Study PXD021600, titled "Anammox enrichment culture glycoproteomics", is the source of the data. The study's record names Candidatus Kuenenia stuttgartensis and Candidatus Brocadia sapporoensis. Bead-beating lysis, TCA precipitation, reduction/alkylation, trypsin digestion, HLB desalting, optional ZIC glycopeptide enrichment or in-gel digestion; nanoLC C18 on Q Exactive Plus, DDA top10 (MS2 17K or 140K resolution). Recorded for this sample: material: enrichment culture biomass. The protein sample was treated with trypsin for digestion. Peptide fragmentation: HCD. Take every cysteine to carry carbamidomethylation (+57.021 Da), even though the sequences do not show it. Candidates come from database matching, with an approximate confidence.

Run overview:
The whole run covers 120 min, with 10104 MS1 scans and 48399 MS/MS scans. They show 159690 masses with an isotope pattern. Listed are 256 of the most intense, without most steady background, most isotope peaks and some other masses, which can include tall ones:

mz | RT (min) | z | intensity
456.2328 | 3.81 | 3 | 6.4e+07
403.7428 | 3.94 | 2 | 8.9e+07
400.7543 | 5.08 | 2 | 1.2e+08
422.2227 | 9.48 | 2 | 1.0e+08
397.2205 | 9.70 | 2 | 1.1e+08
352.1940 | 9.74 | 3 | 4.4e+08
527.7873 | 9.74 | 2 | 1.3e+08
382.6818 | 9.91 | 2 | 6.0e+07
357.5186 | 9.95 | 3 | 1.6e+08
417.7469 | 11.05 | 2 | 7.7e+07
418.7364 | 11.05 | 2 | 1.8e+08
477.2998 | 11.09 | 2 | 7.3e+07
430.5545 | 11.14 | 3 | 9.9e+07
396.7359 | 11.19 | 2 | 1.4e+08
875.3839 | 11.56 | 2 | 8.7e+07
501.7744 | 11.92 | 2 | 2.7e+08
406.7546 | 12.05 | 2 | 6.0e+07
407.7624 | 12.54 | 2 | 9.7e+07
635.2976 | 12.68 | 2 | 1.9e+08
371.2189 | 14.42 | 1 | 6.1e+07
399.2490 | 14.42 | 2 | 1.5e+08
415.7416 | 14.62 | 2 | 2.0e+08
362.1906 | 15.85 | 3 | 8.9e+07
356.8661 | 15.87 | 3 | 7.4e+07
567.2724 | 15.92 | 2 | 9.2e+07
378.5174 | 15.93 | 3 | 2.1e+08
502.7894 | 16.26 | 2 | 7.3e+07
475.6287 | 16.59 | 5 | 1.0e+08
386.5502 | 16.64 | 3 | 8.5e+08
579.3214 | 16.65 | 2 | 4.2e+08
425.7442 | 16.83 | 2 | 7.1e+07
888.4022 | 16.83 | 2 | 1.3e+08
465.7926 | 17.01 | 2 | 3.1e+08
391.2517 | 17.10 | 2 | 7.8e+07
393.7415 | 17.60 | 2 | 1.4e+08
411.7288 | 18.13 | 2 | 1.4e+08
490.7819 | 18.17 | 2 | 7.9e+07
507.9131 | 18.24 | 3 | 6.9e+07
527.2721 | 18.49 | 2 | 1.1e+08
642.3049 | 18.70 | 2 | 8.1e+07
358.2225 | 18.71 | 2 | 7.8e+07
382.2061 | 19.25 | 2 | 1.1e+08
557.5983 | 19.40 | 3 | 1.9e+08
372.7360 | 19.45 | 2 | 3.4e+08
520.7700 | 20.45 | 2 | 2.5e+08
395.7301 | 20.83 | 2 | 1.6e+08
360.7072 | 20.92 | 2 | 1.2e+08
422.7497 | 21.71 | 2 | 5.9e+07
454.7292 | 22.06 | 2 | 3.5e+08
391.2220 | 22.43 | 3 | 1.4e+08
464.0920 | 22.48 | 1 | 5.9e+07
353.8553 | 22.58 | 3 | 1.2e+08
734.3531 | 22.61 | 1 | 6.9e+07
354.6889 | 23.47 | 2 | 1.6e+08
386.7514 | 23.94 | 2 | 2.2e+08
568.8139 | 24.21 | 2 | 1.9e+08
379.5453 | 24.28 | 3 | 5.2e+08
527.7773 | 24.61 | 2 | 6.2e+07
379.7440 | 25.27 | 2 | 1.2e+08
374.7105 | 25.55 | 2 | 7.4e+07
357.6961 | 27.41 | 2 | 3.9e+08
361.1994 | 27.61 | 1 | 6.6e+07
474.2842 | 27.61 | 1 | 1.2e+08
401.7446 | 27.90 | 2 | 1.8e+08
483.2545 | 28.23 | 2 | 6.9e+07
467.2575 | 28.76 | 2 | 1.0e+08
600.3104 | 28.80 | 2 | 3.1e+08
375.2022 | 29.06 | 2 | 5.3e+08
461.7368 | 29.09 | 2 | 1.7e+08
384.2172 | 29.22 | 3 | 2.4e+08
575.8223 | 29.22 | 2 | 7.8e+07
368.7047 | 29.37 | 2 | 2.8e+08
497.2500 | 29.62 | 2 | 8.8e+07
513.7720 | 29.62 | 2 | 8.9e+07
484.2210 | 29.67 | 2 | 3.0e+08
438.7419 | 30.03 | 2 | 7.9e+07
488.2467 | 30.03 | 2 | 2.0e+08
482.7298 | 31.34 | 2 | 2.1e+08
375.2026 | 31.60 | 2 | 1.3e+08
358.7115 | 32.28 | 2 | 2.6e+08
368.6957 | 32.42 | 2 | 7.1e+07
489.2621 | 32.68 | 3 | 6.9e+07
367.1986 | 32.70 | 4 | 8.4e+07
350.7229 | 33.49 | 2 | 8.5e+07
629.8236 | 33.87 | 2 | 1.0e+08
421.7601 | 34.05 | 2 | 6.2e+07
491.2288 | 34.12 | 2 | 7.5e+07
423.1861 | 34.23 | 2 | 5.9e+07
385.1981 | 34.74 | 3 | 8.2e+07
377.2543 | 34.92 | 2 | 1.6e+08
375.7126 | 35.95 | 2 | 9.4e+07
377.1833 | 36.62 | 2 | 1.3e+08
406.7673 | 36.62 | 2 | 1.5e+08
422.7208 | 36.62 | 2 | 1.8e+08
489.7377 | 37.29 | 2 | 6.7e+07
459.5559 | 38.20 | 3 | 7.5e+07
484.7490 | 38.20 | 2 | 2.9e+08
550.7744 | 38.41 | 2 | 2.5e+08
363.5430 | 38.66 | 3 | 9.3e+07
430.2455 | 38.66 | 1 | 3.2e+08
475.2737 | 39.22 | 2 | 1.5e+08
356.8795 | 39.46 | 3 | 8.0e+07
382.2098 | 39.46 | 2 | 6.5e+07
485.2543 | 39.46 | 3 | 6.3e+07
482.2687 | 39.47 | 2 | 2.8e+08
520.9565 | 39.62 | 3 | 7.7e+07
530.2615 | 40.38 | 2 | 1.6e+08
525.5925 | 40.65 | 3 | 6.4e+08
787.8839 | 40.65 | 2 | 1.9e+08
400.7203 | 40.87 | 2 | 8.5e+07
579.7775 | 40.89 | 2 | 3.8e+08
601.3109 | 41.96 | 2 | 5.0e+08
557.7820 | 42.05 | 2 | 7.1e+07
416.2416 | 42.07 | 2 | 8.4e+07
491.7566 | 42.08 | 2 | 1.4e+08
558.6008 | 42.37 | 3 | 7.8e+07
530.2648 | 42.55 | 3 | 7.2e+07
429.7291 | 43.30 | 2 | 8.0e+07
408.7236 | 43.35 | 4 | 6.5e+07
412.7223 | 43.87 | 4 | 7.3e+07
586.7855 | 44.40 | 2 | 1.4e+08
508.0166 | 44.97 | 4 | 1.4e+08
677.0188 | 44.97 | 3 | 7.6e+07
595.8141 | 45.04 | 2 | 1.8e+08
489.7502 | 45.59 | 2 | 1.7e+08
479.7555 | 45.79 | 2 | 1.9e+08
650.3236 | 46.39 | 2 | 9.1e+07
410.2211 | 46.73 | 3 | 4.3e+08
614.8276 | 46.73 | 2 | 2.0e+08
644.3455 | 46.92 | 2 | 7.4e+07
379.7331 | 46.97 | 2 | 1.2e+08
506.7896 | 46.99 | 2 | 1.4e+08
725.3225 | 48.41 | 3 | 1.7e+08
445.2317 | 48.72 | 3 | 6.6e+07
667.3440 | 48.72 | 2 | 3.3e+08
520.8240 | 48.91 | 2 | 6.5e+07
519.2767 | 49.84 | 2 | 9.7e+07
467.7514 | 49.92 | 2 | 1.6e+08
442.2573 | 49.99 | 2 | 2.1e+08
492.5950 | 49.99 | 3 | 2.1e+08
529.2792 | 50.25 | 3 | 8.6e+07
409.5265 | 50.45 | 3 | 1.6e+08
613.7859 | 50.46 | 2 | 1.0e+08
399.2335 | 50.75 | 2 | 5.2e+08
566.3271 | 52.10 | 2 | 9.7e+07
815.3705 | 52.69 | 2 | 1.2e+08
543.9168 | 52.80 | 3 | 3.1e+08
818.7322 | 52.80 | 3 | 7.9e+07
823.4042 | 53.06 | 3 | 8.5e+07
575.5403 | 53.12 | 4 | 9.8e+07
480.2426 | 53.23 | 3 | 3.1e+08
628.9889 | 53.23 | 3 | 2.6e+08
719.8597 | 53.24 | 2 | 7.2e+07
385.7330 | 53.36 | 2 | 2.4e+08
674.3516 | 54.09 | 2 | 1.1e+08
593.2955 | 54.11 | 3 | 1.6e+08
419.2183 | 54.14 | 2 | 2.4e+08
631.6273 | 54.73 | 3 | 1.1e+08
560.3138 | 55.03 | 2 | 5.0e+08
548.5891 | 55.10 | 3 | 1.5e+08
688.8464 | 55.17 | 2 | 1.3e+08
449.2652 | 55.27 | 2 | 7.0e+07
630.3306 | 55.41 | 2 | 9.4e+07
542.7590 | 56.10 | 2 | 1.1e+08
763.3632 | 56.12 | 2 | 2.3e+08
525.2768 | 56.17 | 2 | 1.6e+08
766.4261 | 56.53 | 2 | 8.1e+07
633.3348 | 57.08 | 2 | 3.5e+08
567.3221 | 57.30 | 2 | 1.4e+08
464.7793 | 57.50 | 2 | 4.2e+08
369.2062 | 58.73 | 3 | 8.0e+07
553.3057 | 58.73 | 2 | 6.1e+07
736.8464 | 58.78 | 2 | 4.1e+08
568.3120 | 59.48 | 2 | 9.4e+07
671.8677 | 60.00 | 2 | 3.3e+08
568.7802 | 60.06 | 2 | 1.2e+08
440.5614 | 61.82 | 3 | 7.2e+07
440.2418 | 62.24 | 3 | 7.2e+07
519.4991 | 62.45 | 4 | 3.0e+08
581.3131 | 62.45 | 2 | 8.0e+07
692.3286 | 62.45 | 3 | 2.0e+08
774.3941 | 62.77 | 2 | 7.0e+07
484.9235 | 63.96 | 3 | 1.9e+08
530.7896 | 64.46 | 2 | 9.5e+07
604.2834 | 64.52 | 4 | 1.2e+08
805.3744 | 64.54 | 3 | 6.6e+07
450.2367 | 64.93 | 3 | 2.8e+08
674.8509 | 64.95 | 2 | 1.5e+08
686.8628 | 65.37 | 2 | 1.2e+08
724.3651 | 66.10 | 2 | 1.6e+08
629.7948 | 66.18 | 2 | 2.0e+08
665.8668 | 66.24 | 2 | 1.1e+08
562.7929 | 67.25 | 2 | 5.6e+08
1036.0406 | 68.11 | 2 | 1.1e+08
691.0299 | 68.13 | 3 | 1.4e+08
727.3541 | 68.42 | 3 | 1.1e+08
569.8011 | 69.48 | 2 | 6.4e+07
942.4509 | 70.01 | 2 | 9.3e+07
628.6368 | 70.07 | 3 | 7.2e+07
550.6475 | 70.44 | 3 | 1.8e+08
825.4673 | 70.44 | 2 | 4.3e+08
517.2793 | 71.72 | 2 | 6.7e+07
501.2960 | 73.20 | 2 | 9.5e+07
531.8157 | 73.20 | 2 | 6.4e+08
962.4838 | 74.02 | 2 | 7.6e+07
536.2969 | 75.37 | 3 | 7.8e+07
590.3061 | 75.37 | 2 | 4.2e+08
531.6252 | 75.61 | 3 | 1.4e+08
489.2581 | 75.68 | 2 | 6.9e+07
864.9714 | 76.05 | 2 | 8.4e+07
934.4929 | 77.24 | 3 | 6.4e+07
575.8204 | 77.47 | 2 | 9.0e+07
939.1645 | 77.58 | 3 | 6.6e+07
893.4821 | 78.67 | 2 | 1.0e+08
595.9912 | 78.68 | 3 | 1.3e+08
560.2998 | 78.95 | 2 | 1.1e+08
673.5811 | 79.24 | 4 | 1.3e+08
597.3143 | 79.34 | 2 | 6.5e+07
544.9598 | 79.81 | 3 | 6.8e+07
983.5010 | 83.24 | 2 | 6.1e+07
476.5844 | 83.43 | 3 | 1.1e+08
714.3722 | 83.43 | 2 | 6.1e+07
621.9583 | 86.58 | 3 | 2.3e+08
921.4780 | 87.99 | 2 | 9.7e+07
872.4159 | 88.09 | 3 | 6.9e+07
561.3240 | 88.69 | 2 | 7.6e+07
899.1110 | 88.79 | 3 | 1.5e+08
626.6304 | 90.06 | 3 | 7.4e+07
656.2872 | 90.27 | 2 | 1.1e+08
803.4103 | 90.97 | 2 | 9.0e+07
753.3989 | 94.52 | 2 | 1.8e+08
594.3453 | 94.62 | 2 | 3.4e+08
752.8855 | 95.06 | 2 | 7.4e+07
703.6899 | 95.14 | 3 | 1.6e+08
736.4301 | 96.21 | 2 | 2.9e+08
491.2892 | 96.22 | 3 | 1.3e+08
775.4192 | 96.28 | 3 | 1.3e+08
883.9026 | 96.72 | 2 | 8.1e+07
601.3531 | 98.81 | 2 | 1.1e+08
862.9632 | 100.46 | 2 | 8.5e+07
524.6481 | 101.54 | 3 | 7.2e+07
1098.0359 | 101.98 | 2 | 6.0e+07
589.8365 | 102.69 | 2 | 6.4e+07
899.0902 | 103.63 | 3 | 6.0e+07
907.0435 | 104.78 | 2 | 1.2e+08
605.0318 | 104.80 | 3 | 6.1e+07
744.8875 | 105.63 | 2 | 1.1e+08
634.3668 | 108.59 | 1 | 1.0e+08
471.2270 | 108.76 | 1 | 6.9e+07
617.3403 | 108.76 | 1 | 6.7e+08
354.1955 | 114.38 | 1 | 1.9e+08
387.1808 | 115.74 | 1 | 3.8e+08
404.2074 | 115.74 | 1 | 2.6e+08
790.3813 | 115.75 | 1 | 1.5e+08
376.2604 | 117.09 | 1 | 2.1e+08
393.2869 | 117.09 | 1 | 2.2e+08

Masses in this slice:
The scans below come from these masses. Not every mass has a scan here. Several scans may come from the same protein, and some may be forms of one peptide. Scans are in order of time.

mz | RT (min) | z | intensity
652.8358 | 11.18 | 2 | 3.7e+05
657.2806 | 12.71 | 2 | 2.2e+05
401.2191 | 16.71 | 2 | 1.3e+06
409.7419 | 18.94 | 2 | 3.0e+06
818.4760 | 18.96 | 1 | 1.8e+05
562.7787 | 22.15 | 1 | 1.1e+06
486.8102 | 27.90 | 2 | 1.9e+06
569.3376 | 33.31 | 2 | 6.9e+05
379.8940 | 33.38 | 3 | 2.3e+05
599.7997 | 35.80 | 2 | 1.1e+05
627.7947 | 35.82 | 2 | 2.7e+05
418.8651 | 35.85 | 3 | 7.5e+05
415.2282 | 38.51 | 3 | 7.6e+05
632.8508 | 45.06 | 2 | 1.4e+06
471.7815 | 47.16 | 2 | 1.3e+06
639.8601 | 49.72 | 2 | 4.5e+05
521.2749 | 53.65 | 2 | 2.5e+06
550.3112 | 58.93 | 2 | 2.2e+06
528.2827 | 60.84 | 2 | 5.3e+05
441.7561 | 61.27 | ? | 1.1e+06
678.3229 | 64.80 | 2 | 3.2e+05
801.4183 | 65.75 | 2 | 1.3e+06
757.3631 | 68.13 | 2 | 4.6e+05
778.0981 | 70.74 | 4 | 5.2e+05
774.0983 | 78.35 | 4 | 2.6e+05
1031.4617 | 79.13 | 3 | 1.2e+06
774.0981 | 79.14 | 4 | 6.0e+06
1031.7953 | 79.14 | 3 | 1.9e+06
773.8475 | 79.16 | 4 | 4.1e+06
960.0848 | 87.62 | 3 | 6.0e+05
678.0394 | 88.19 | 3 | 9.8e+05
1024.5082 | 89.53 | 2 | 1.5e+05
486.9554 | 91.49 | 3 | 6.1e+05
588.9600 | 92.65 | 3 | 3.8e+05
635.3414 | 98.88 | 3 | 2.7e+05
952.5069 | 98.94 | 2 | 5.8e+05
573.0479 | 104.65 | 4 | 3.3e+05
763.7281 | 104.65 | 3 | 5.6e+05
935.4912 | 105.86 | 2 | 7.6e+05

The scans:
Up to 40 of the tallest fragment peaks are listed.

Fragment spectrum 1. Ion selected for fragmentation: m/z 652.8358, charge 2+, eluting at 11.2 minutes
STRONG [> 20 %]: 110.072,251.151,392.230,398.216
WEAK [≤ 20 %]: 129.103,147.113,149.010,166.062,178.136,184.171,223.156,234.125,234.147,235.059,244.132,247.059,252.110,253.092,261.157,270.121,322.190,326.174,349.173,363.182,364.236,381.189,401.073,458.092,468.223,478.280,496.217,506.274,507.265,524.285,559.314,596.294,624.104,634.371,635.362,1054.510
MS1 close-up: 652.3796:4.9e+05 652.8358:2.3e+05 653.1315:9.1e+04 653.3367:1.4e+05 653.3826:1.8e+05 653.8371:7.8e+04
Sequence: LHADTAHPIN(+0.98)SK
Chance of being right: 98%
From: Putative septation protein SpoVG (spoVG, Q1PZC8, Kuenenia stuttgartiensis)
Interpreted peaks: 147.113: y1, 234.147: y2, 349.173: y3, 559.314: y5, 1054.510: y10, 596.294: y11++, 251.151: b2, 322.190: b3, 129.103: y1-H2O, 223.156: a2, 326.174: int. PIN(+0.98), 110.072: Imm-H

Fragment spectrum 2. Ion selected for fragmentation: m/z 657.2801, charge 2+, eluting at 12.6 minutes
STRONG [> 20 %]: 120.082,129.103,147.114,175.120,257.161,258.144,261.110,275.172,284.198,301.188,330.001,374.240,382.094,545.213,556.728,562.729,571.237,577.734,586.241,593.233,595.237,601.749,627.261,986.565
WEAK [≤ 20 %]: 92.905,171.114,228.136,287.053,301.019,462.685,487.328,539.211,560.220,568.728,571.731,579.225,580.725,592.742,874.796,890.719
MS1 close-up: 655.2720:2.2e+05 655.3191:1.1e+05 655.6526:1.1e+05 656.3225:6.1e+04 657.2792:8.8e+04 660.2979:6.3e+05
Sequence: unknown

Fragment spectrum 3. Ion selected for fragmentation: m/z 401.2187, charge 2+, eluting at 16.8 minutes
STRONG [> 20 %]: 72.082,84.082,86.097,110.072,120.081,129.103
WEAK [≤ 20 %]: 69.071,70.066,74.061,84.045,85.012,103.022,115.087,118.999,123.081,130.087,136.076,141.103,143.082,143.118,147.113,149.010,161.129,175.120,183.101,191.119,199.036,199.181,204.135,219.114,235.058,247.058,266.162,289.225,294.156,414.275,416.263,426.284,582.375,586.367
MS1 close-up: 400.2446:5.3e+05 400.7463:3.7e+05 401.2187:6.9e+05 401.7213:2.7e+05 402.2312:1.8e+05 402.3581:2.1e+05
Sequence: INCPIGK
Chance of being right: 95%
From: Acetolactate synthase small subunit (ilvN, A0A2C9CJE4, Kuenenia stuttgartiensis)
Interpreted peaks: 147.113: y1, 204.135: y2, 414.275: y4, 129.103: y1-H2O, 130.087: y1-NH3, 70.066: Imm-P, 84.082: Imm-K-NH3, 86.097: Imm-L/I

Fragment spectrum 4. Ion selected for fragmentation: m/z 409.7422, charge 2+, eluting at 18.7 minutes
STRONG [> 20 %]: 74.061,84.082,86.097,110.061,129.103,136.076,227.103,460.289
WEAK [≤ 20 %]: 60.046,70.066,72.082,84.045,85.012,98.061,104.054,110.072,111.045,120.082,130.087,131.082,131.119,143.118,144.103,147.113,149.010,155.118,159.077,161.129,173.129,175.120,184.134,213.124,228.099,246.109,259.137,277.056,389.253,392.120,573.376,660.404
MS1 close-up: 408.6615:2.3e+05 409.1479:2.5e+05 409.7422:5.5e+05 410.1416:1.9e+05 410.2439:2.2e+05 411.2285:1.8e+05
Sequence: TGSIAITR
Chance of being right: 99%
From: Acetolactate synthase small subunit (ilvN, A0A2C9CJE4, Kuenenia stuttgartiensis)
Interpreted peaks: 175.120: y1, 389.253: y3, 460.289: y4, 573.376: y5, 660.404: y6, 159.077: b2, 246.109: b3, 228.099: b3-H2O, 74.061: a1, 131.082: a2, 60.046: Imm-S, 86.097: Imm-L/I

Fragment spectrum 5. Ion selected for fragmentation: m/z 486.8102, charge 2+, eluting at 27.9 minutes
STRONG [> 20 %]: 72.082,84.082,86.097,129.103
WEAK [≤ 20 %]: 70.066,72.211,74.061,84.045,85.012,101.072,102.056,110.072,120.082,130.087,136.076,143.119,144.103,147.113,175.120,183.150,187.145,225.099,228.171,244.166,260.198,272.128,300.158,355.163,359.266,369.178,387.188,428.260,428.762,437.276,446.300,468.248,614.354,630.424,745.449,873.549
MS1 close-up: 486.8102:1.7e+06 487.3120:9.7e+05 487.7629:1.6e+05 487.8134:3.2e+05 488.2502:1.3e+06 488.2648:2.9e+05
Sequence: VKDALSVIK
Chance of being right: 99%
From: Putative ABC-type transport system (ATPase component) (KsCSTR_20420, Q1Q2T1, Kuenenia stuttgartiensis)
Interpreted peaks: 147.113: y1, 260.198: y2, 359.266: y3, 446.300: y4, 630.424: y6, 745.449: y7, 873.549: y8, 437.276: y8++, 228.171: b2, 614.354: b6, 129.103: y1-H2O, 130.087: y1-NH3, 428.762: y8-NH3++, 300.158: int. DAL, 387.188: int. DALS, 72.082: Imm-V, 84.082: Imm-K-NH3, 86.097: Imm-L/I

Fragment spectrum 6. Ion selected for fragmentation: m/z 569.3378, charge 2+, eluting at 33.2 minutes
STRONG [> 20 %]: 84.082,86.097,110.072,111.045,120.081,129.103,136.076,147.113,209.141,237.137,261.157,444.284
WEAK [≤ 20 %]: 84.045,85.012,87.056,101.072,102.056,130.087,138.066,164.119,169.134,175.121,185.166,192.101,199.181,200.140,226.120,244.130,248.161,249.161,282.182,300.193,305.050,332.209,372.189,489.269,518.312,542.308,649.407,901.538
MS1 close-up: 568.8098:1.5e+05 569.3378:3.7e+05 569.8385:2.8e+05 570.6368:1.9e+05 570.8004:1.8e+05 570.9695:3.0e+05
Sequence: HVISVLVENK
Chance of being right: 90%
From: Acetolactate synthase small subunit (ilvN, A0A2C9CJE4, Kuenenia stuttgartiensis)
Interpreted peaks: 147.113: y1, 261.157: y2, 489.269: y4, 901.538: y8, 237.137: b2, 649.407: b6, 129.103: y1-H2O, 130.087: y1-NH3, 244.130: y2-NH3, 372.189: y3-H2O, 332.209: b3-H2O, 518.312: b5-H2O, 209.141: a2, 282.182: int. VIS-H2O, 300.193: int. VIS, 84.045: Imm-E-H2O, 84.082: Imm-K-NH3, 86.097: Imm-L/I, 87.056: Imm-N, 102.056: Imm-E, 110.072: Imm-H

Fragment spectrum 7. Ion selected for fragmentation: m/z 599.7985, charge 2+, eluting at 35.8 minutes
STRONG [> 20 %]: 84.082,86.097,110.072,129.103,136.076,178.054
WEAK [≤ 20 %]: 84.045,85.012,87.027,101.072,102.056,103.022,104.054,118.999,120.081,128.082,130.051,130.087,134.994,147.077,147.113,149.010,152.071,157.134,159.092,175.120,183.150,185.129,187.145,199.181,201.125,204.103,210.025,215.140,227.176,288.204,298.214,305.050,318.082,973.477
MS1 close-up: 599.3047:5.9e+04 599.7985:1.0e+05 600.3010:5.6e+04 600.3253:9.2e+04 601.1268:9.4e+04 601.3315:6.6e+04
Sequence: no reliable match

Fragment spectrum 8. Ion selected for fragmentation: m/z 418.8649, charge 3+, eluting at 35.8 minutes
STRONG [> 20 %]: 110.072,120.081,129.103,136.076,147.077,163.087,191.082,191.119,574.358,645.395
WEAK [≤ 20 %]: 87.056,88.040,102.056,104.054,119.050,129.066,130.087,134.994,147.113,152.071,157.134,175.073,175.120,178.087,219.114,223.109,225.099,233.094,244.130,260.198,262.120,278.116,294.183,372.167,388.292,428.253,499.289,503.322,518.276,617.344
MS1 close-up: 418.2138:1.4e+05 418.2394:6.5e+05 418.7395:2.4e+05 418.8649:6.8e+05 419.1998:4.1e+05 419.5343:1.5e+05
Sequence: SSYNDAVSHFK
Chance of being right: 99%
From: Uncharacterized protein (KsCSTR_12150, Q1PYA1, Kuenenia stuttgartiensis)
Interpreted peaks: 147.113: y1, 294.183: y2, 518.276: y4, 617.344: y5, 175.073: b2, 129.103: y1-H2O, 130.087: y1-NH3, 147.077: a2, 225.099: int. SH, 278.116: int. YN, 372.167: int. SHF, 87.056: Imm-N, 88.040: Imm-D, 110.072: Imm-H, 120.081: Imm-F, 136.076: Imm-Y

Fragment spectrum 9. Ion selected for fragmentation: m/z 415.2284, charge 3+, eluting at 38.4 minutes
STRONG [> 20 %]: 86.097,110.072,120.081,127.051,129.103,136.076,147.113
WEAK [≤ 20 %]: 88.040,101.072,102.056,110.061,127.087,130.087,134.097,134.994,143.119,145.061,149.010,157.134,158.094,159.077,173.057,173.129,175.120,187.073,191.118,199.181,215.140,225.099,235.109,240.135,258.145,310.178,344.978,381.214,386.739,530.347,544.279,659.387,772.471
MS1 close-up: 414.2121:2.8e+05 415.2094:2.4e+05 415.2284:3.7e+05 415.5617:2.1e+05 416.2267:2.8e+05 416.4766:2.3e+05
Sequence: GDDAILEQVRK
Chance of being right: 99%
From: Acetolactate synthase small subunit (ilvN, A0A2C9CJE4, Kuenenia stuttgartiensis)
Interpreted peaks: 147.113: y1, 530.347: y4, 659.387: y5, 772.471: y6, 386.739: y6++, 173.057: b2, 129.103: y1-H2O, 130.087: y1-NH3, 145.061: a2, 86.097: Imm-L/I, 88.040: Imm-D, 101.072: Imm-Q, 102.056: Imm-E

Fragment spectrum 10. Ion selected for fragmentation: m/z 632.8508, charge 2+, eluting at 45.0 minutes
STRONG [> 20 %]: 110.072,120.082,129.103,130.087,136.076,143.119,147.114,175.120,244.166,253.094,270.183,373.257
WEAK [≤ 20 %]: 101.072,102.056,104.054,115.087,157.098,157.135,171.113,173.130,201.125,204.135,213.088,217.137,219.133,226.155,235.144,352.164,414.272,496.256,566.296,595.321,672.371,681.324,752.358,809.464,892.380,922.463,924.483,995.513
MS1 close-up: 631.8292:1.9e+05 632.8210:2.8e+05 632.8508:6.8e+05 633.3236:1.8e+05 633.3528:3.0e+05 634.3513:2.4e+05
Sequence: VGLADTLVHDPK
Chance of being right: 99%
From: Putative ABC-type transport system (ATPase component) (KsCSTR_20420, Q1Q2T1, Kuenenia stuttgartiensis)
Interpreted peaks: 147.114: y1, 244.166: y2, 496.256: y4, 595.321: y5, 924.483: y8, 995.513: y9, 157.098: b2, 270.183: b3, 130.087: y1-NH3, 226.155: y2-H2O, 129.103: a2, 143.119: int. GL-CO, 171.113: int. GL, 213.088: int. DP, 253.094: int. HD, 352.164: int. VHD, 110.072: Imm-H

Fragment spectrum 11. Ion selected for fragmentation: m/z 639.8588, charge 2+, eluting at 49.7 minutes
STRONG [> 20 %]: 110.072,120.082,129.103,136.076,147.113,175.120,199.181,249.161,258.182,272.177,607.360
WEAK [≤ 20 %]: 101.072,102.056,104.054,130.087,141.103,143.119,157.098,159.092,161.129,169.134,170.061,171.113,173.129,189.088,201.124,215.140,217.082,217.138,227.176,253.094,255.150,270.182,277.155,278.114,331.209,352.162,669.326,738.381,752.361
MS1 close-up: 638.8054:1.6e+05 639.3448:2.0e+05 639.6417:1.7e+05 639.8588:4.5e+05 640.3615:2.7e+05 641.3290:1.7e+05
Sequence: no confident match

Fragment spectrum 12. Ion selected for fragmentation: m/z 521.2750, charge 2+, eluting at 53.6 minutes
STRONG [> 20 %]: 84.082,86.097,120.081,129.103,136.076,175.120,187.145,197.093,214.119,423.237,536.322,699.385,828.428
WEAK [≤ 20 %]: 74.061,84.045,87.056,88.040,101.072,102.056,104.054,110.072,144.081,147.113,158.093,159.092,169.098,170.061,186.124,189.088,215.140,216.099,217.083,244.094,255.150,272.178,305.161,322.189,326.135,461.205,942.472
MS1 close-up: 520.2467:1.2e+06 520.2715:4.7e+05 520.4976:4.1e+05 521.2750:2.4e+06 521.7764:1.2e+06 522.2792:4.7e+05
Sequence: VNEYLTFR
Chance of being right: 99%
From: Putative ABC-type transport system (ATPase component) (KsCSTR_20420, Q1Q2T1, Kuenenia stuttgartiensis)
Interpreted peaks: 175.120: y1, 322.189: y2, 423.237: y3, 536.322: y4, 699.385: y5, 828.428: y6, 942.472: y7, 214.119: b2, 158.093: y1-NH3, 305.161: y2-NH3, 197.093: b2-NH3, 326.135: b3-NH3, 186.124: a2, 187.145: int. LT-CO, 215.140: int. LT, 216.099: int. NE-CO, 244.094: int. NE, 74.061: Imm-T, 84.045: Imm-E-H2O, 86.097: Imm-L/I, 87.056: Imm-N, 102.056: Imm-E, 120.081: Imm-F, 136.076: Imm-Y

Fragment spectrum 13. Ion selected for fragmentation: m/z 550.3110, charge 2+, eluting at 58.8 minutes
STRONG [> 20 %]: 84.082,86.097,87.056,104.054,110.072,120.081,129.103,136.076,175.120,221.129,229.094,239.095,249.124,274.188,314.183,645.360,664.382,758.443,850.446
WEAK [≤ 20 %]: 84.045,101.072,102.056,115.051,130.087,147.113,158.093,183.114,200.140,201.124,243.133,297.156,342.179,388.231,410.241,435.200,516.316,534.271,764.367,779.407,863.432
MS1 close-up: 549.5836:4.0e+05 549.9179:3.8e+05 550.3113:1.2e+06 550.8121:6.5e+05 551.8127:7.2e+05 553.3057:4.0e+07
Sequence: GGNLIELEVR
Chance of being right: 99%
From: Putative ABC-type transport system (ATPase component) (KsCSTR_20420, Q1Q2T1, Kuenenia stuttgartiensis)
Interpreted peaks: 175.120: y1, 274.188: y2, 516.316: y4, 645.360: y5, 758.443: y6, 115.051: b2, 229.094: b3, 342.179: b4, 158.093: y1-NH3, 87.056: a2, 314.183: a4, 84.045: Imm-E-H2O, 86.097: Imm-L/I, 102.056: Imm-E

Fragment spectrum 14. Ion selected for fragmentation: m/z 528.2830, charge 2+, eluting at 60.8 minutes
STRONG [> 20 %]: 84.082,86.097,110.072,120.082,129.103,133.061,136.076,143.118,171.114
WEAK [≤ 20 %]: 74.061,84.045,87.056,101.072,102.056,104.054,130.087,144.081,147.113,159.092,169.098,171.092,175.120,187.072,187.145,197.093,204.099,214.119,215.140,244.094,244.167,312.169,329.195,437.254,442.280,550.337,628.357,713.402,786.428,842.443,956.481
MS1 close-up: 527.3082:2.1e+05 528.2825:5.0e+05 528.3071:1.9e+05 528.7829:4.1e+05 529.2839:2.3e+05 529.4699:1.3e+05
Sequence: VNEYLTFR(+14.02)
Chance of being right: 30%
From: Putative ABC-type transport system (ATPase component) (KsCSTR_20420, Q1Q2T1, Kuenenia stuttgartiensis), if the peptide is right
Interpreted peaks: 437.254: y3, 550.337: y4, 713.402: y5, 842.443: y6, 956.481: y7, 214.119: b2, 197.093: b2-NH3, 74.061: Imm-T, 84.045: Imm-E-H2O, 86.097: Imm-L/I, 87.056: Imm-N, 102.056: Imm-E, 120.082: Imm-F, 136.076: Imm-Y

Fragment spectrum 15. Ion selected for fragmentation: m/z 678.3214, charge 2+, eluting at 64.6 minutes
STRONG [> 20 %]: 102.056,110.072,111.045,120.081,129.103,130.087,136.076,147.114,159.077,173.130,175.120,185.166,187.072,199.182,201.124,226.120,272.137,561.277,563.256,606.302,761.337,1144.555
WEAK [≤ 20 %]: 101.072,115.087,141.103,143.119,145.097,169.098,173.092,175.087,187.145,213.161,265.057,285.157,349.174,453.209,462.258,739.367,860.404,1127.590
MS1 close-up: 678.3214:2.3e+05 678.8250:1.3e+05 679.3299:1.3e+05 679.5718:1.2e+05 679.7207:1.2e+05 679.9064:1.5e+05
Sequence: DAESTLNYLSDK
Chance of being right: 90%
From: Uncharacterized protein (KsCSTR_12150, Q1PYA1, Kuenenia stuttgartiensis)
Interpreted peaks: 147.114: y1, 349.174: y3, 462.258: y4, 739.367: y6, 187.072: b2, 129.103: y1-H2O, 130.087: y1-NH3, 159.077: a2, 102.056: Imm-E, 136.076: Imm-Y

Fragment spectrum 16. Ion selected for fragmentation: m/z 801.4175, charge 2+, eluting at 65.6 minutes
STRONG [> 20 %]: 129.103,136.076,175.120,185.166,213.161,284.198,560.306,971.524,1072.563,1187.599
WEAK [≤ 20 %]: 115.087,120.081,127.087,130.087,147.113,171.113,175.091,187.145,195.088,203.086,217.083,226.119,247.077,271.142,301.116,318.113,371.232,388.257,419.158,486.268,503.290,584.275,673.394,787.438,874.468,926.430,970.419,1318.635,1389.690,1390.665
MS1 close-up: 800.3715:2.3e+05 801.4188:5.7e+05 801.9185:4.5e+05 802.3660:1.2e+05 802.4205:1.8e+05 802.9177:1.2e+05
Sequence: IVAMDTPSNLGDQLK
Chance of being right: 99%
From: Putative ABC-type transport system (ATPase component) (KsCSTR_20420, Q1Q2T1, Kuenenia stuttgartiensis)
Interpreted peaks: 147.113: y1, 388.257: y3, 503.290: y4, 560.306: y5, 673.394: y6, 787.438: y7, 874.468: y8, 971.524: y9, 486.268: y9++, 1072.563: y10, 1187.599: y11, 1318.635: y12, 1389.690: y13, 213.161: b2, 284.198: b3, 129.103: y1-H2O, 130.087: y1-NH3, 371.232: y3-NH3, 185.166: a2, 171.113: int. VA, 175.091: int. AM-CO, 203.086: int. AM, 217.083: int. DT, 247.077: int. MD, 301.116: int. GDQ, 318.113: int. AMD, 584.275: int. PSNLGD

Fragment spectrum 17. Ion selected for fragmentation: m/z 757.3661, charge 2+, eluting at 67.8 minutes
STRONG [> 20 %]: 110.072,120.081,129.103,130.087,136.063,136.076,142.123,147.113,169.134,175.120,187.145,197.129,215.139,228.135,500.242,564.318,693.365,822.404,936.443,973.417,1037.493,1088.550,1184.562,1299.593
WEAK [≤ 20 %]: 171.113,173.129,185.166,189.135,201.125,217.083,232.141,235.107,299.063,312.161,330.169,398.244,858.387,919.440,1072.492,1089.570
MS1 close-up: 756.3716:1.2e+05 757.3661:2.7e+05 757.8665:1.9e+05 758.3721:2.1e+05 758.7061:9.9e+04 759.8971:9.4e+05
Sequence: ITDFTNEEFVE(+14.02)R
Chance of being right: 70%
Other candidates: ITDFTNEEFVER(+14.02) [15%]
From: Acetolactate synthase small subunit (ilvN, A0A2C9CJE4, Kuenenia stuttgartiensis)
Interpreted peaks for the first candidate: 175.120: y1, 564.318: y4, 693.365: y5, 822.404: y6, 936.443: y7, 1037.493: y8, 1184.562: y9, 1299.593: y10, 215.139: b2, 330.169: b3, 197.129: b2-H2O, 312.161: b3-H2O, 187.145: a2, 217.083: int. TD, 120.081: Imm-F

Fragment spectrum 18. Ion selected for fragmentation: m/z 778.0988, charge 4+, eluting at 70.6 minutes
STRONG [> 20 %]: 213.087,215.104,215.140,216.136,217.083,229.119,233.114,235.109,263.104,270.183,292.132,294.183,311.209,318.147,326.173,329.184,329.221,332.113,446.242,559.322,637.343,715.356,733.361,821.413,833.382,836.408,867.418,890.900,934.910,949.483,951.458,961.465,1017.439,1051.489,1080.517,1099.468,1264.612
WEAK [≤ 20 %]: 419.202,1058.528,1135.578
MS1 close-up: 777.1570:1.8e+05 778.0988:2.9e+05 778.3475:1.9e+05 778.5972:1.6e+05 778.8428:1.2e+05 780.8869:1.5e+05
Sequence: SKLPGYKPPKYEDM(+15.99)DDLDSSDFDSEDV with an M+1 precursor
Chance of being right: 45%
Other candidates: SKLP(+15.99)GYKPPKYEDMDDLDSSDFDSEDV with an M+1 precursor [15%]
From: Putative septation protein SpoVG (spoVG, Q1PZC8, Kuenenia stuttgartiensis), if the peptide is right
Interpreted peaks for the first candidate: 233.114: y2, 216.136: b2, 329.221: b3, 215.104: y2-H2O, 311.209: b3-H2O, 318.147: int. PGY, 446.242: int. PGYK

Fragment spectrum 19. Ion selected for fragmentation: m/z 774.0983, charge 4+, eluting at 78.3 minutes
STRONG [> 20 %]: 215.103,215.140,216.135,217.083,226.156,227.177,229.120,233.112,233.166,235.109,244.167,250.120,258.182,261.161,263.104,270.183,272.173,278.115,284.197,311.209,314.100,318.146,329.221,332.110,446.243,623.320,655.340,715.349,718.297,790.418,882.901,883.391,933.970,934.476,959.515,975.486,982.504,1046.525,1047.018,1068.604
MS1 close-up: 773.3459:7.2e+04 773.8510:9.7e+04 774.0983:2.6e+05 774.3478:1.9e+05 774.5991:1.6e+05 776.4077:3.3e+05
Sequence: SKLPGYKPPKYEDMDDLDSSDFDSEDV with an M+1 precursor
Chance of being right: 60%
From: Putative septation protein SpoVG (spoVG, Q1PZC8, Kuenenia stuttgartiensis), if the peptide is right
Interpreted peaks: 233.112: y2, 216.135: b2, 329.221: b3, 1047.018: b18++, 215.103: y2-H2O, 311.209: b3-H2O, 314.100: int. DSE-H2O, 318.146: int. PGY, 332.110: int. DSE, 446.243: int. PGYK

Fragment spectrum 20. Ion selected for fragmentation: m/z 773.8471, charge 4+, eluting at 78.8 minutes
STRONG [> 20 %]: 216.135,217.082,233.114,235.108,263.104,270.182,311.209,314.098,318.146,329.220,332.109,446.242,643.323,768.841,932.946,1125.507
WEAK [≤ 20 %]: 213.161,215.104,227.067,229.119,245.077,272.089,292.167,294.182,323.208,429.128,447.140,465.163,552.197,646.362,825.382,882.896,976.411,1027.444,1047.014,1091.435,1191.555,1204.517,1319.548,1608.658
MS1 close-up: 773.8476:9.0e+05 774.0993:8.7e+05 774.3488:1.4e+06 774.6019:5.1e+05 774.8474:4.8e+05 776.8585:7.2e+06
Sequence: SKLPGYKPPKYEDMDDLDSSDFDSEDV
Chance of being right: 90%
From: Putative septation protein SpoVG (spoVG, Q1PZC8, Kuenenia stuttgartiensis)
Interpreted peaks: 233.114: y2, 216.135: b2, 329.220: b3, 646.362: b6, 932.946: b16++, 1191.555: b21++, 215.104: y2-H2O, 311.209: b3-H2O, 217.082: int. SE, 227.067: int. ED-H2O, 229.119: int. DL, 235.108: int. DF-CO, 245.077: int. ED, 263.104: int. DF, 292.167: int. YK, 314.098: int. DSE-H2O, 318.146: int. PGY, 323.208: int. KPP, 332.109: int. DSE, 446.242: int. PGYK, 447.140: int. DSED, 465.163: int. SDFD

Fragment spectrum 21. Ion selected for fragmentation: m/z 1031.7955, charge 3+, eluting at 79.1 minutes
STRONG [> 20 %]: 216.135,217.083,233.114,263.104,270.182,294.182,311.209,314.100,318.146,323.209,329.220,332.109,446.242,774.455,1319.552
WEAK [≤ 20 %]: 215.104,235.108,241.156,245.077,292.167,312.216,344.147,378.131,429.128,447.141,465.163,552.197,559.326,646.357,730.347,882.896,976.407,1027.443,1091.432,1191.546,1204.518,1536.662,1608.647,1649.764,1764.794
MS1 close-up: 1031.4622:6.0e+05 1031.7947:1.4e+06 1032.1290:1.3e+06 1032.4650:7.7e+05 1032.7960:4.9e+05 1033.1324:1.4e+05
Sequence: SKLPGYKPPKYEDMDDLDSSDFDSEDV with an M+1 precursor
Chance of being right: 60%
From: Putative septation protein SpoVG (spoVG, Q1PZC8, Kuenenia stuttgartiensis), if the peptide is right
Interpreted peaks: 233.114: y2, 216.135: b2, 329.220: b3, 646.357: b6, 774.455: b7, 1191.546: b21++, 215.104: y2-H2O, 344.147: y3-H2O, 311.209: b3-H2O, 217.083: int. SE, 235.108: int. DF-CO, 245.077: int. ED, 263.104: int. DF, 292.167: int. YK, 314.100: int. DSE-H2O, 318.146: int. PGY, 323.209: int. KPP, 332.109: int. DSE, 378.131: int. DFD, 446.242: int. PGYK, 447.141: int. DSED, 465.163: int. SDFD, 730.347: int. PPKYED

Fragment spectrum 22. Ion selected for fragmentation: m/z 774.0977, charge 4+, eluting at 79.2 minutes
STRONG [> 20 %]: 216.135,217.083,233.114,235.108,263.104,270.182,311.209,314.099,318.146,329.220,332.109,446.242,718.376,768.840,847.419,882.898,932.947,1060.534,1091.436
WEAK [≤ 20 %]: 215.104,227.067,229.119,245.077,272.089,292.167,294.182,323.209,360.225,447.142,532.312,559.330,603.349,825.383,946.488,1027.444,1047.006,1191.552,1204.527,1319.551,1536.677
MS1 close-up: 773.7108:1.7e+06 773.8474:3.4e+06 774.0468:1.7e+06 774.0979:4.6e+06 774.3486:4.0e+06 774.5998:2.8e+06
Sequence: SKLPGYKPPKYEDMDDLDSSDFDSEDV with an M+1 precursor
Chance of being right: 60%
From: Putative septation protein SpoVG (spoVG, Q1PZC8, Kuenenia stuttgartiensis), if the peptide is right
Interpreted peaks: 233.114: y2, 216.135: b2, 329.220: b3, 932.947: b16++, 1047.006: b18++, 1191.552: b21++, 215.104: y2-H2O, 311.209: b3-H2O, 314.099: int. DSE-H2O, 318.146: int. PGY, 323.209: int. KPP, 332.109: int. DSE, 446.242: int. PGYK

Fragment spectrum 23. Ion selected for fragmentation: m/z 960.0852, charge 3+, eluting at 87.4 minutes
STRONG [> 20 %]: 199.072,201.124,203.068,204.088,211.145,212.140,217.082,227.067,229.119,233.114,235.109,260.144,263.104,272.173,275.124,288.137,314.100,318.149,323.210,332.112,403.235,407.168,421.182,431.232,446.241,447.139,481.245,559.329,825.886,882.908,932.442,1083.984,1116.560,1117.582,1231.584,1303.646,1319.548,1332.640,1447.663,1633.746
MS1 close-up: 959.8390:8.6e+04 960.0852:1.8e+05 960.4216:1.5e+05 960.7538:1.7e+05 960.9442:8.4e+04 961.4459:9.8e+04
Sequence: LPGYKPPKYEDMDDLDSSDFDSEDV with an M+1 precursor
Chance of being right: 60%
From: Putative septation protein SpoVG (spoVG, Q1PZC8, Kuenenia stuttgartiensis), if the peptide is right
Interpreted peaks: 233.114: y2, 211.145: b2, 431.232: b4, 559.329: b5, 1083.984: b19++, 403.235: a4

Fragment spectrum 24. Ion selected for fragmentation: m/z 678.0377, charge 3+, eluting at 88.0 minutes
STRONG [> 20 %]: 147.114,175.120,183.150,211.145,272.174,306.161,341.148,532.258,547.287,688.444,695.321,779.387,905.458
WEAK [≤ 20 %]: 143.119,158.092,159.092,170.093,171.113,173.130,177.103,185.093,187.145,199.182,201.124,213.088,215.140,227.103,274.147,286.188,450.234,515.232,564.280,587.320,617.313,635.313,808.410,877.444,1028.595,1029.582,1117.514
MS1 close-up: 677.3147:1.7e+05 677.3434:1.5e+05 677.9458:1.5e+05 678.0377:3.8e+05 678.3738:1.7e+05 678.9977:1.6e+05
Sequence: KLIGYLPENVPLYPEMR
Chance of being right: 99%
From: Putative ABC-type transport system (ATPase component) (KsCSTR_20420, Q1Q2T1, Kuenenia stuttgartiensis)
Interpreted peaks: 175.120: y1, 306.161: y2, 532.258: y4, 695.321: y5, 808.410: y6, 905.458: y7, 688.444: b6, 158.092: y1-NH3, 515.232: y4-NH3, 341.148: int. PEN

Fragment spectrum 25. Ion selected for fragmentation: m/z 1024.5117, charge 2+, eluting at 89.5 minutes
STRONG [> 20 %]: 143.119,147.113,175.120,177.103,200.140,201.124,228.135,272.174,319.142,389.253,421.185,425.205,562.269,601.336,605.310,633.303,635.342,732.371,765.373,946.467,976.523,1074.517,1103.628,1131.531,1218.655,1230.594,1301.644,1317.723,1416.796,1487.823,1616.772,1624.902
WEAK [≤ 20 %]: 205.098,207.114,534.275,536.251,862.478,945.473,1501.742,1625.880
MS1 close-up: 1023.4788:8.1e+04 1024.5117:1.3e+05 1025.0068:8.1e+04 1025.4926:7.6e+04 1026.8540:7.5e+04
Sequence: GFNIDSLAVGETENPD(+14.02)LSR
Chance of being right: 40%
Other candidates: GFNIDSLAVGETENPDLSR(+14.02) [25%]
From: Acetolactate synthase small subunit (ilvN, A0A2C9CJE4, Kuenenia stuttgartiensis), if the peptide is right
Interpreted peaks for the first candidate: 175.120: y1, 601.336: y5, 945.473: y8, 1074.517: y9, 1131.531: y10, 1230.594: y11, 1301.644: y12, 1501.742: y14, 1616.772: y15, 205.098: b2, 319.142: b3, 177.103: a2, 228.135: int. AVG

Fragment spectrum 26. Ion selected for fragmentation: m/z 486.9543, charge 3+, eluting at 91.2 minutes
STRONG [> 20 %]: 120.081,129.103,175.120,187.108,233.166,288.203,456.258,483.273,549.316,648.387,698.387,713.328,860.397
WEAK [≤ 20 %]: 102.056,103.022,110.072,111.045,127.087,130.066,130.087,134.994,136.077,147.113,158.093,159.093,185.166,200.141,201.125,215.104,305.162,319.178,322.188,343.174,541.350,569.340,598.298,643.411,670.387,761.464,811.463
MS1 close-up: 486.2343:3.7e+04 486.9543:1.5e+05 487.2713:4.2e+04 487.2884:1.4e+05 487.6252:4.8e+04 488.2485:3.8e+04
Sequence: RGEIIEIVNIFR
Chance of being right: 99%
From: Acetolactate synthase small subunit (ilvN, A0A2C9CJE4, Kuenenia stuttgartiensis)
Interpreted peaks: 175.120: y1, 322.188: y2, 549.316: y4, 648.387: y5, 761.464: y6, 343.174: b3, 456.258: b4, 569.340: b5, 698.387: b6, 811.463: b7, 158.093: y1-NH3, 305.162: y2-NH3, 541.350: a5, 670.387: a6, 102.056: Imm-E, 120.081: Imm-F

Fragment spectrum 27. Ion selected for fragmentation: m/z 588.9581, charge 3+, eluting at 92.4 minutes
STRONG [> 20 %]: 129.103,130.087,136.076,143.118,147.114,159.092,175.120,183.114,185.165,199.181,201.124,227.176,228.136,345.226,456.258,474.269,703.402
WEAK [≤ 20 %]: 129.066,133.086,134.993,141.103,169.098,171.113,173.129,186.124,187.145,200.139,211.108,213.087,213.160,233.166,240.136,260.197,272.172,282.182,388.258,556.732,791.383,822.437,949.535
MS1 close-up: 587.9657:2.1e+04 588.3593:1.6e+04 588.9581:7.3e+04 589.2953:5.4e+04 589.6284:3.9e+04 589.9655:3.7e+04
Sequence: unidentified

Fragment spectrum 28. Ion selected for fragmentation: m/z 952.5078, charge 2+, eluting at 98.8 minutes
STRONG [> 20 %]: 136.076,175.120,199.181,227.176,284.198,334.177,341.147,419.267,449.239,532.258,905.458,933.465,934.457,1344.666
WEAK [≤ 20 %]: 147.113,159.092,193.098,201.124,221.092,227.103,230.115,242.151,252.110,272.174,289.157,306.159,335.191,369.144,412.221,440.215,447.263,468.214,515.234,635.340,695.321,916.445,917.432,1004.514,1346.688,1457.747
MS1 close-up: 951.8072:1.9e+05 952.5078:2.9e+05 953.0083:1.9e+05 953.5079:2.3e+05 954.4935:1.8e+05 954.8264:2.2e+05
Relative to scan 24, this peptide measures about 128.09 Da lighter. Shared peaks include that scan's y1, y2, y4, y5 and y7.
Sequence: LIGYLPENVPLYPEMR
Chance of being right: 99%
From: Putative ABC-type transport system (ATPase component) (KsCSTR_20420, Q1Q2T1, Kuenenia stuttgartiensis)
Interpreted peaks: 175.120: y1, 306.159: y2, 532.258: y4, 695.321: y5, 905.458: y7, 1344.666: y11, 1457.747: y12, 227.176: b2, 284.198: b3, 447.263: b4, 515.234: y4-NH3, 199.181: a2, 419.267: a4, 193.098: int. GY-CO, 221.092: int. GY, 227.103: int. PE, 334.177: int. IGY, 341.147: int. PEN, 440.215: int. PENV, 136.076: Imm-Y

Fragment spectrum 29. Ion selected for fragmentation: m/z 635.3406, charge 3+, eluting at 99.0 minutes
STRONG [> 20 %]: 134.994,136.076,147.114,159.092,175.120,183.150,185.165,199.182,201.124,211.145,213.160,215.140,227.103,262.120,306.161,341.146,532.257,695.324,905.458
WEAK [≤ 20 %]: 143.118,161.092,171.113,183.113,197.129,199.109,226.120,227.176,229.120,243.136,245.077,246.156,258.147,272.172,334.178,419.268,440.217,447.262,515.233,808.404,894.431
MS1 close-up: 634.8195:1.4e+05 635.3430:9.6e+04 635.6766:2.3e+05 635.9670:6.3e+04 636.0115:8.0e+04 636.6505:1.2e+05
The same neutral mass as scan 28, in a different charge state and at about the same time. Shared peaks include scan 28's b2, b4, y1, y2, y4, y5 and y7.
Sequence: LIGYLPENVPLYPEMR
Chance of being right: 99%
From: Putative ABC-type transport system (ATPase component) (KsCSTR_20420, Q1Q2T1, Kuenenia stuttgartiensis)
Interpreted peaks: 175.120: y1, 306.161: y2, 532.257: y4, 695.324: y5, 808.404: y6, 905.458: y7, 227.176: b2, 447.262: b4, 515.233: y4-NH3, 199.182: a2, 419.268: a4, 334.178: int. IGY, 341.146: int. PEN, 440.217: int. PENV, 136.076: Imm-Y

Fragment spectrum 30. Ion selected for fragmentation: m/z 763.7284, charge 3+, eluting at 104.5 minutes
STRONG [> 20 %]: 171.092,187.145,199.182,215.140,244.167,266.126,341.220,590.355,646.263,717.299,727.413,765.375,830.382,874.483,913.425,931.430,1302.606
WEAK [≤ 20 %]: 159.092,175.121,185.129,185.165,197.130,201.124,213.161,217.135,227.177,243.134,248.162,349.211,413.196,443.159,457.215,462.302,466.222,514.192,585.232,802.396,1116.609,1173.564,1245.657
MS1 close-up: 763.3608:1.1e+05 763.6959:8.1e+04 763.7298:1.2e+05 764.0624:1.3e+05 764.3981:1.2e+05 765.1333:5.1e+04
Sequence: DMRQDAITLEEIFHQITTK
Chance of being right: 99%
From: Putative ABC-type transport system (ATPase component) (KsCSTR_20420, Q1Q2T1, Kuenenia stuttgartiensis)
Interpreted peaks: 248.162: y2, 349.211: y3, 590.355: y5, 727.413: y6, 874.483: y7, 1116.609: y9, 1245.657: y10, 646.263: b5, 717.299: b6, 830.382: b7, 931.430: b8, 466.222: b8++, 1173.564: b10, 1302.606: b11, 913.425: b8-H2O, 457.215: b8-H2O++, 802.396: a7, 185.129: int. AI, 187.145: int. IT-CO, 197.130: int. IT-H2O, 215.140: int. IT, 243.134: int. LE, 266.126: int. HQ, 413.196: int. FHQ

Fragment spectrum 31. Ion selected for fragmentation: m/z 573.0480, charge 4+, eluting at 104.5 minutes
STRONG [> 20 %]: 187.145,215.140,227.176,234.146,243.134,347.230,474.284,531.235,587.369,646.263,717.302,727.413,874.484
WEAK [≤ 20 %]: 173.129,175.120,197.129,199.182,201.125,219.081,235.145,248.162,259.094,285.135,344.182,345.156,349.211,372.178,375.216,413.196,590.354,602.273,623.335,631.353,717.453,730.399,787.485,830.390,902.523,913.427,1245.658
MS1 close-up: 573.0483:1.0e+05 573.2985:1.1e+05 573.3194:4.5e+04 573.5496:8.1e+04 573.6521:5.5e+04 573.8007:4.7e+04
The same neutral mass as scan 30, in a different charge state and at about the same time. Recurring here: that scan's b6, b7, y2, y3, y5, y6, y7 and y10.
Sequence: DMRQDAITLEEIFHQITTK
Chance of being right: 99%
From: Putative ABC-type transport system (ATPase component) (KsCSTR_20420, Q1Q2T1, Kuenenia stuttgartiensis)
Interpreted peaks: 248.162: y2, 349.211: y3, 590.354: y5, 727.413: y6, 874.484: y7, 1245.658: y10, 623.335: y10++, 730.399: y12++, 531.235: b4, 646.263: b5, 717.302: b6, 830.390: b7, 913.427: b8-H2O, 219.081: a2, 187.145: int. IT-CO, 197.129: int. IT-H2O, 215.140: int. IT, 243.134: int. LE, 259.094: int. EE, 285.135: int. FH, 344.182: int. TLE, 372.178: int. LEE, 413.196: int. FHQ

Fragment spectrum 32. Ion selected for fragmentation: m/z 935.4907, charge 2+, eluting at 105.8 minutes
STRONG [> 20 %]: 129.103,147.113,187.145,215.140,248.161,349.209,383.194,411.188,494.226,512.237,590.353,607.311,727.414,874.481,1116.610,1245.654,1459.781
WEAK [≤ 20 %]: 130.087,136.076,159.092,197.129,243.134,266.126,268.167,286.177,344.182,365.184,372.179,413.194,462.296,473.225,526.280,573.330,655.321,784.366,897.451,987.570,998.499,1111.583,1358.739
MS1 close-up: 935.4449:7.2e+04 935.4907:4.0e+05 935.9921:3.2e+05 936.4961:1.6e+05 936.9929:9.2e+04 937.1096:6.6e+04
Against scan 31, this peptide measures about 419.20 Da lighter. Shared peaks include that scan's y2, y3, y5, y6, y7 and y10. Moved by the same mass: that scan's b7 to 411.188 (b4 here).
Sequence: (-17.03)-QDAITLEEIFHQITTK
Chance of being right: 99%
From: Putative ABC-type transport system (ATPase component) (KsCSTR_20420, Q1Q2T1, Kuenenia stuttgartiensis)
Interpreted peaks: 147.113: y1, 248.161: y2, 349.209: y3, 462.296: y4, 590.353: y5, 727.414: y6, 874.481: y7, 987.570: y8, 1116.610: y9, 1245.654: y10, 1358.739: y11, 1459.781: y12, 411.188: b4, 512.237: b5, 129.103: y1-H2O, 130.087: y1-NH3, 573.330: y5-NH3, 494.226: b5-H2O, 607.311: b6-H2O, 383.194: a4, 187.145: int. IT-CO, 197.129: int. IT-H2O, 215.140: int. IT, 243.134: int. LE, 266.126: int. HQ, 268.167: int. AIT-H2O, 286.177: int. AIT, 344.182: int. TLE, 372.179: int. LEE, 413.194: int. FHQ, 473.225: int. TLEE, 526.280: int. IFHQ

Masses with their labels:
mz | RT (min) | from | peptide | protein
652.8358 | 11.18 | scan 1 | LHADTAHPIN(+0.98)SK | spoVG
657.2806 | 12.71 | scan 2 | unknown | -
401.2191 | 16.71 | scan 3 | INCPIGK | ilvN
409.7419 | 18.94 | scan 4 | TGSIAITR | ilvN
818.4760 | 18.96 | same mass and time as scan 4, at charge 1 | TGSIAITR | ilvN
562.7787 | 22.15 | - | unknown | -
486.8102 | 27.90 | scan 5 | VKDALSVIK | Putative ABC-type transport system (ATPase component) (Q1Q2T1)
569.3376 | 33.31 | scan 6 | HVISVLVENK | ilvN
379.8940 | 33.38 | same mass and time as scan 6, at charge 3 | HVISVLVENK | ilvN
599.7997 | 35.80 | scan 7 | unknown | -
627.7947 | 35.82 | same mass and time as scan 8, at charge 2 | SSYNDAVSHFK | Uncharacterized protein (Q1PYA1)
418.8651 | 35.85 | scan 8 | SSYNDAVSHFK | Uncharacterized protein (Q1PYA1)
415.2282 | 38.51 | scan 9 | GDDAILEQVRK | ilvN
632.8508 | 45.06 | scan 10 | VGLADTLVHDPK | Putative ABC-type transport system (ATPase component) (Q1Q2T1)
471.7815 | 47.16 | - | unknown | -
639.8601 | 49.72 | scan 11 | unknown | -
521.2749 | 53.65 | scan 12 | VNEYLTFR | Putative ABC-type transport system (ATPase component) (Q1Q2T1)
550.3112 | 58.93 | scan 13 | GGNLIELEVR | Putative ABC-type transport system (ATPase component) (Q1Q2T1)
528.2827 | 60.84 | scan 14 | VNEYLTFR(+14.02) (only a guess) | Putative ABC-type transport system (ATPase component) (Q1Q2T1), if the peptide is right
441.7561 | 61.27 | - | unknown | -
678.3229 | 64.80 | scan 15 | DAESTLNYLSDK | Uncharacterized protein (Q1PYA1)
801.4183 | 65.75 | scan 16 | IVAMDTPSNLGDQLK | Putative ABC-type transport system (ATPase component) (Q1Q2T1)
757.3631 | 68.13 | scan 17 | ITDFTNEEFVE(+14.02)R (site uncertain) | ilvN
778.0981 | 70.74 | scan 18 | SKLPGYKPPKYEDM(+15.99)DDLDSSDFDSEDV with an M+1 precursor (only a guess) | spoVG, if the peptide is right
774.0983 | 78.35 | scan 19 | SKLPGYKPPKYEDMDDLDSSDFDSEDV with an M+1 precursor (uncertain) | spoVG, if the peptide is right
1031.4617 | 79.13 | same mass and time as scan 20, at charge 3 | SKLPGYKPPKYEDMDDLDSSDFDSEDV | spoVG
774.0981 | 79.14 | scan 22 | SKLPGYKPPKYEDMDDLDSSDFDSEDV with an M+1 precursor (uncertain) | spoVG, if the peptide is right
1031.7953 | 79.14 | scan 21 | SKLPGYKPPKYEDMDDLDSSDFDSEDV with an M+1 precursor (uncertain) | spoVG, if the peptide is right
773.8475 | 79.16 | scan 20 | SKLPGYKPPKYEDMDDLDSSDFDSEDV | spoVG
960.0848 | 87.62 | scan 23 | LPGYKPPKYEDMDDLDSSDFDSEDV with an M+1 precursor (uncertain) | spoVG, if the peptide is right
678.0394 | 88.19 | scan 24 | KLIGYLPENVPLYPEMR | Putative ABC-type transport system (ATPase component) (Q1Q2T1)
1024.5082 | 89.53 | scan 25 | GFNIDSLAVGETENPD(+14.02)LSR (only a guess) | ilvN, if the peptide is right
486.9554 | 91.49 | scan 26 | RGEIIEIVNIFR | ilvN
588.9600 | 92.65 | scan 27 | unknown | -
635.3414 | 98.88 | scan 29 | LIGYLPENVPLYPEMR | Putative ABC-type transport system (ATPase component) (Q1Q2T1)
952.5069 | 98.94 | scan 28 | LIGYLPENVPLYPEMR | Putative ABC-type transport system (ATPase component) (Q1Q2T1)
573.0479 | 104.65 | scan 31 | DMRQDAITLEEIFHQITTK | Putative ABC-type transport system (ATPase component) (Q1Q2T1)
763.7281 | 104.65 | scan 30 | DMRQDAITLEEIFHQITTK | Putative ABC-type transport system (ATPase component) (Q1Q2T1)
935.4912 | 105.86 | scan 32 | (-17.03)-QDAITLEEIFHQITTK | Putative ABC-type transport system (ATPase component) (Q1Q2T1)

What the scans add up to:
- Scans 1 and 20: 2 peptides of Putative septation protein SpoVG (spoVG, Q1PZC8, Kuenenia stuttgartiensis). These scans cover residues 94-105 and 125-151 of its 151 residues. Scans 18, 19, 21, 22 and 23 may belong here too.
- Scans 3, 4, 6, 9, 17 and 26: 6 peptides of Acetolactate synthase small subunit (ilvN, A0A2C9CJE4, Kuenenia stuttgartiensis). These scans cover residues 22-31, 71-81, 92-103, 110-128 and 168-175 of its 178 residues. Scan 25 may belong here too.
- Scans 5, 10, 12, 13, 16, 24, 28, 29, 30, 31 and 32: 9 peptides of Putative ABC-type transport system (ATPase component) (KsCSTR_20420, Q1Q2T1, Kuenenia stuttgartiensis). These scans cover residues 74-98, 141-152, 209-233, 239-247 and 290-308 of its 314 residues. Scan 14 may belong here too.
- Scans 8 and 15: 2 peptides of Uncharacterized protein (KsCSTR_12150, Q1PYA1, Kuenenia stuttgartiensis). These scans cover residues 76-87 and 151-161 of its 161 residues.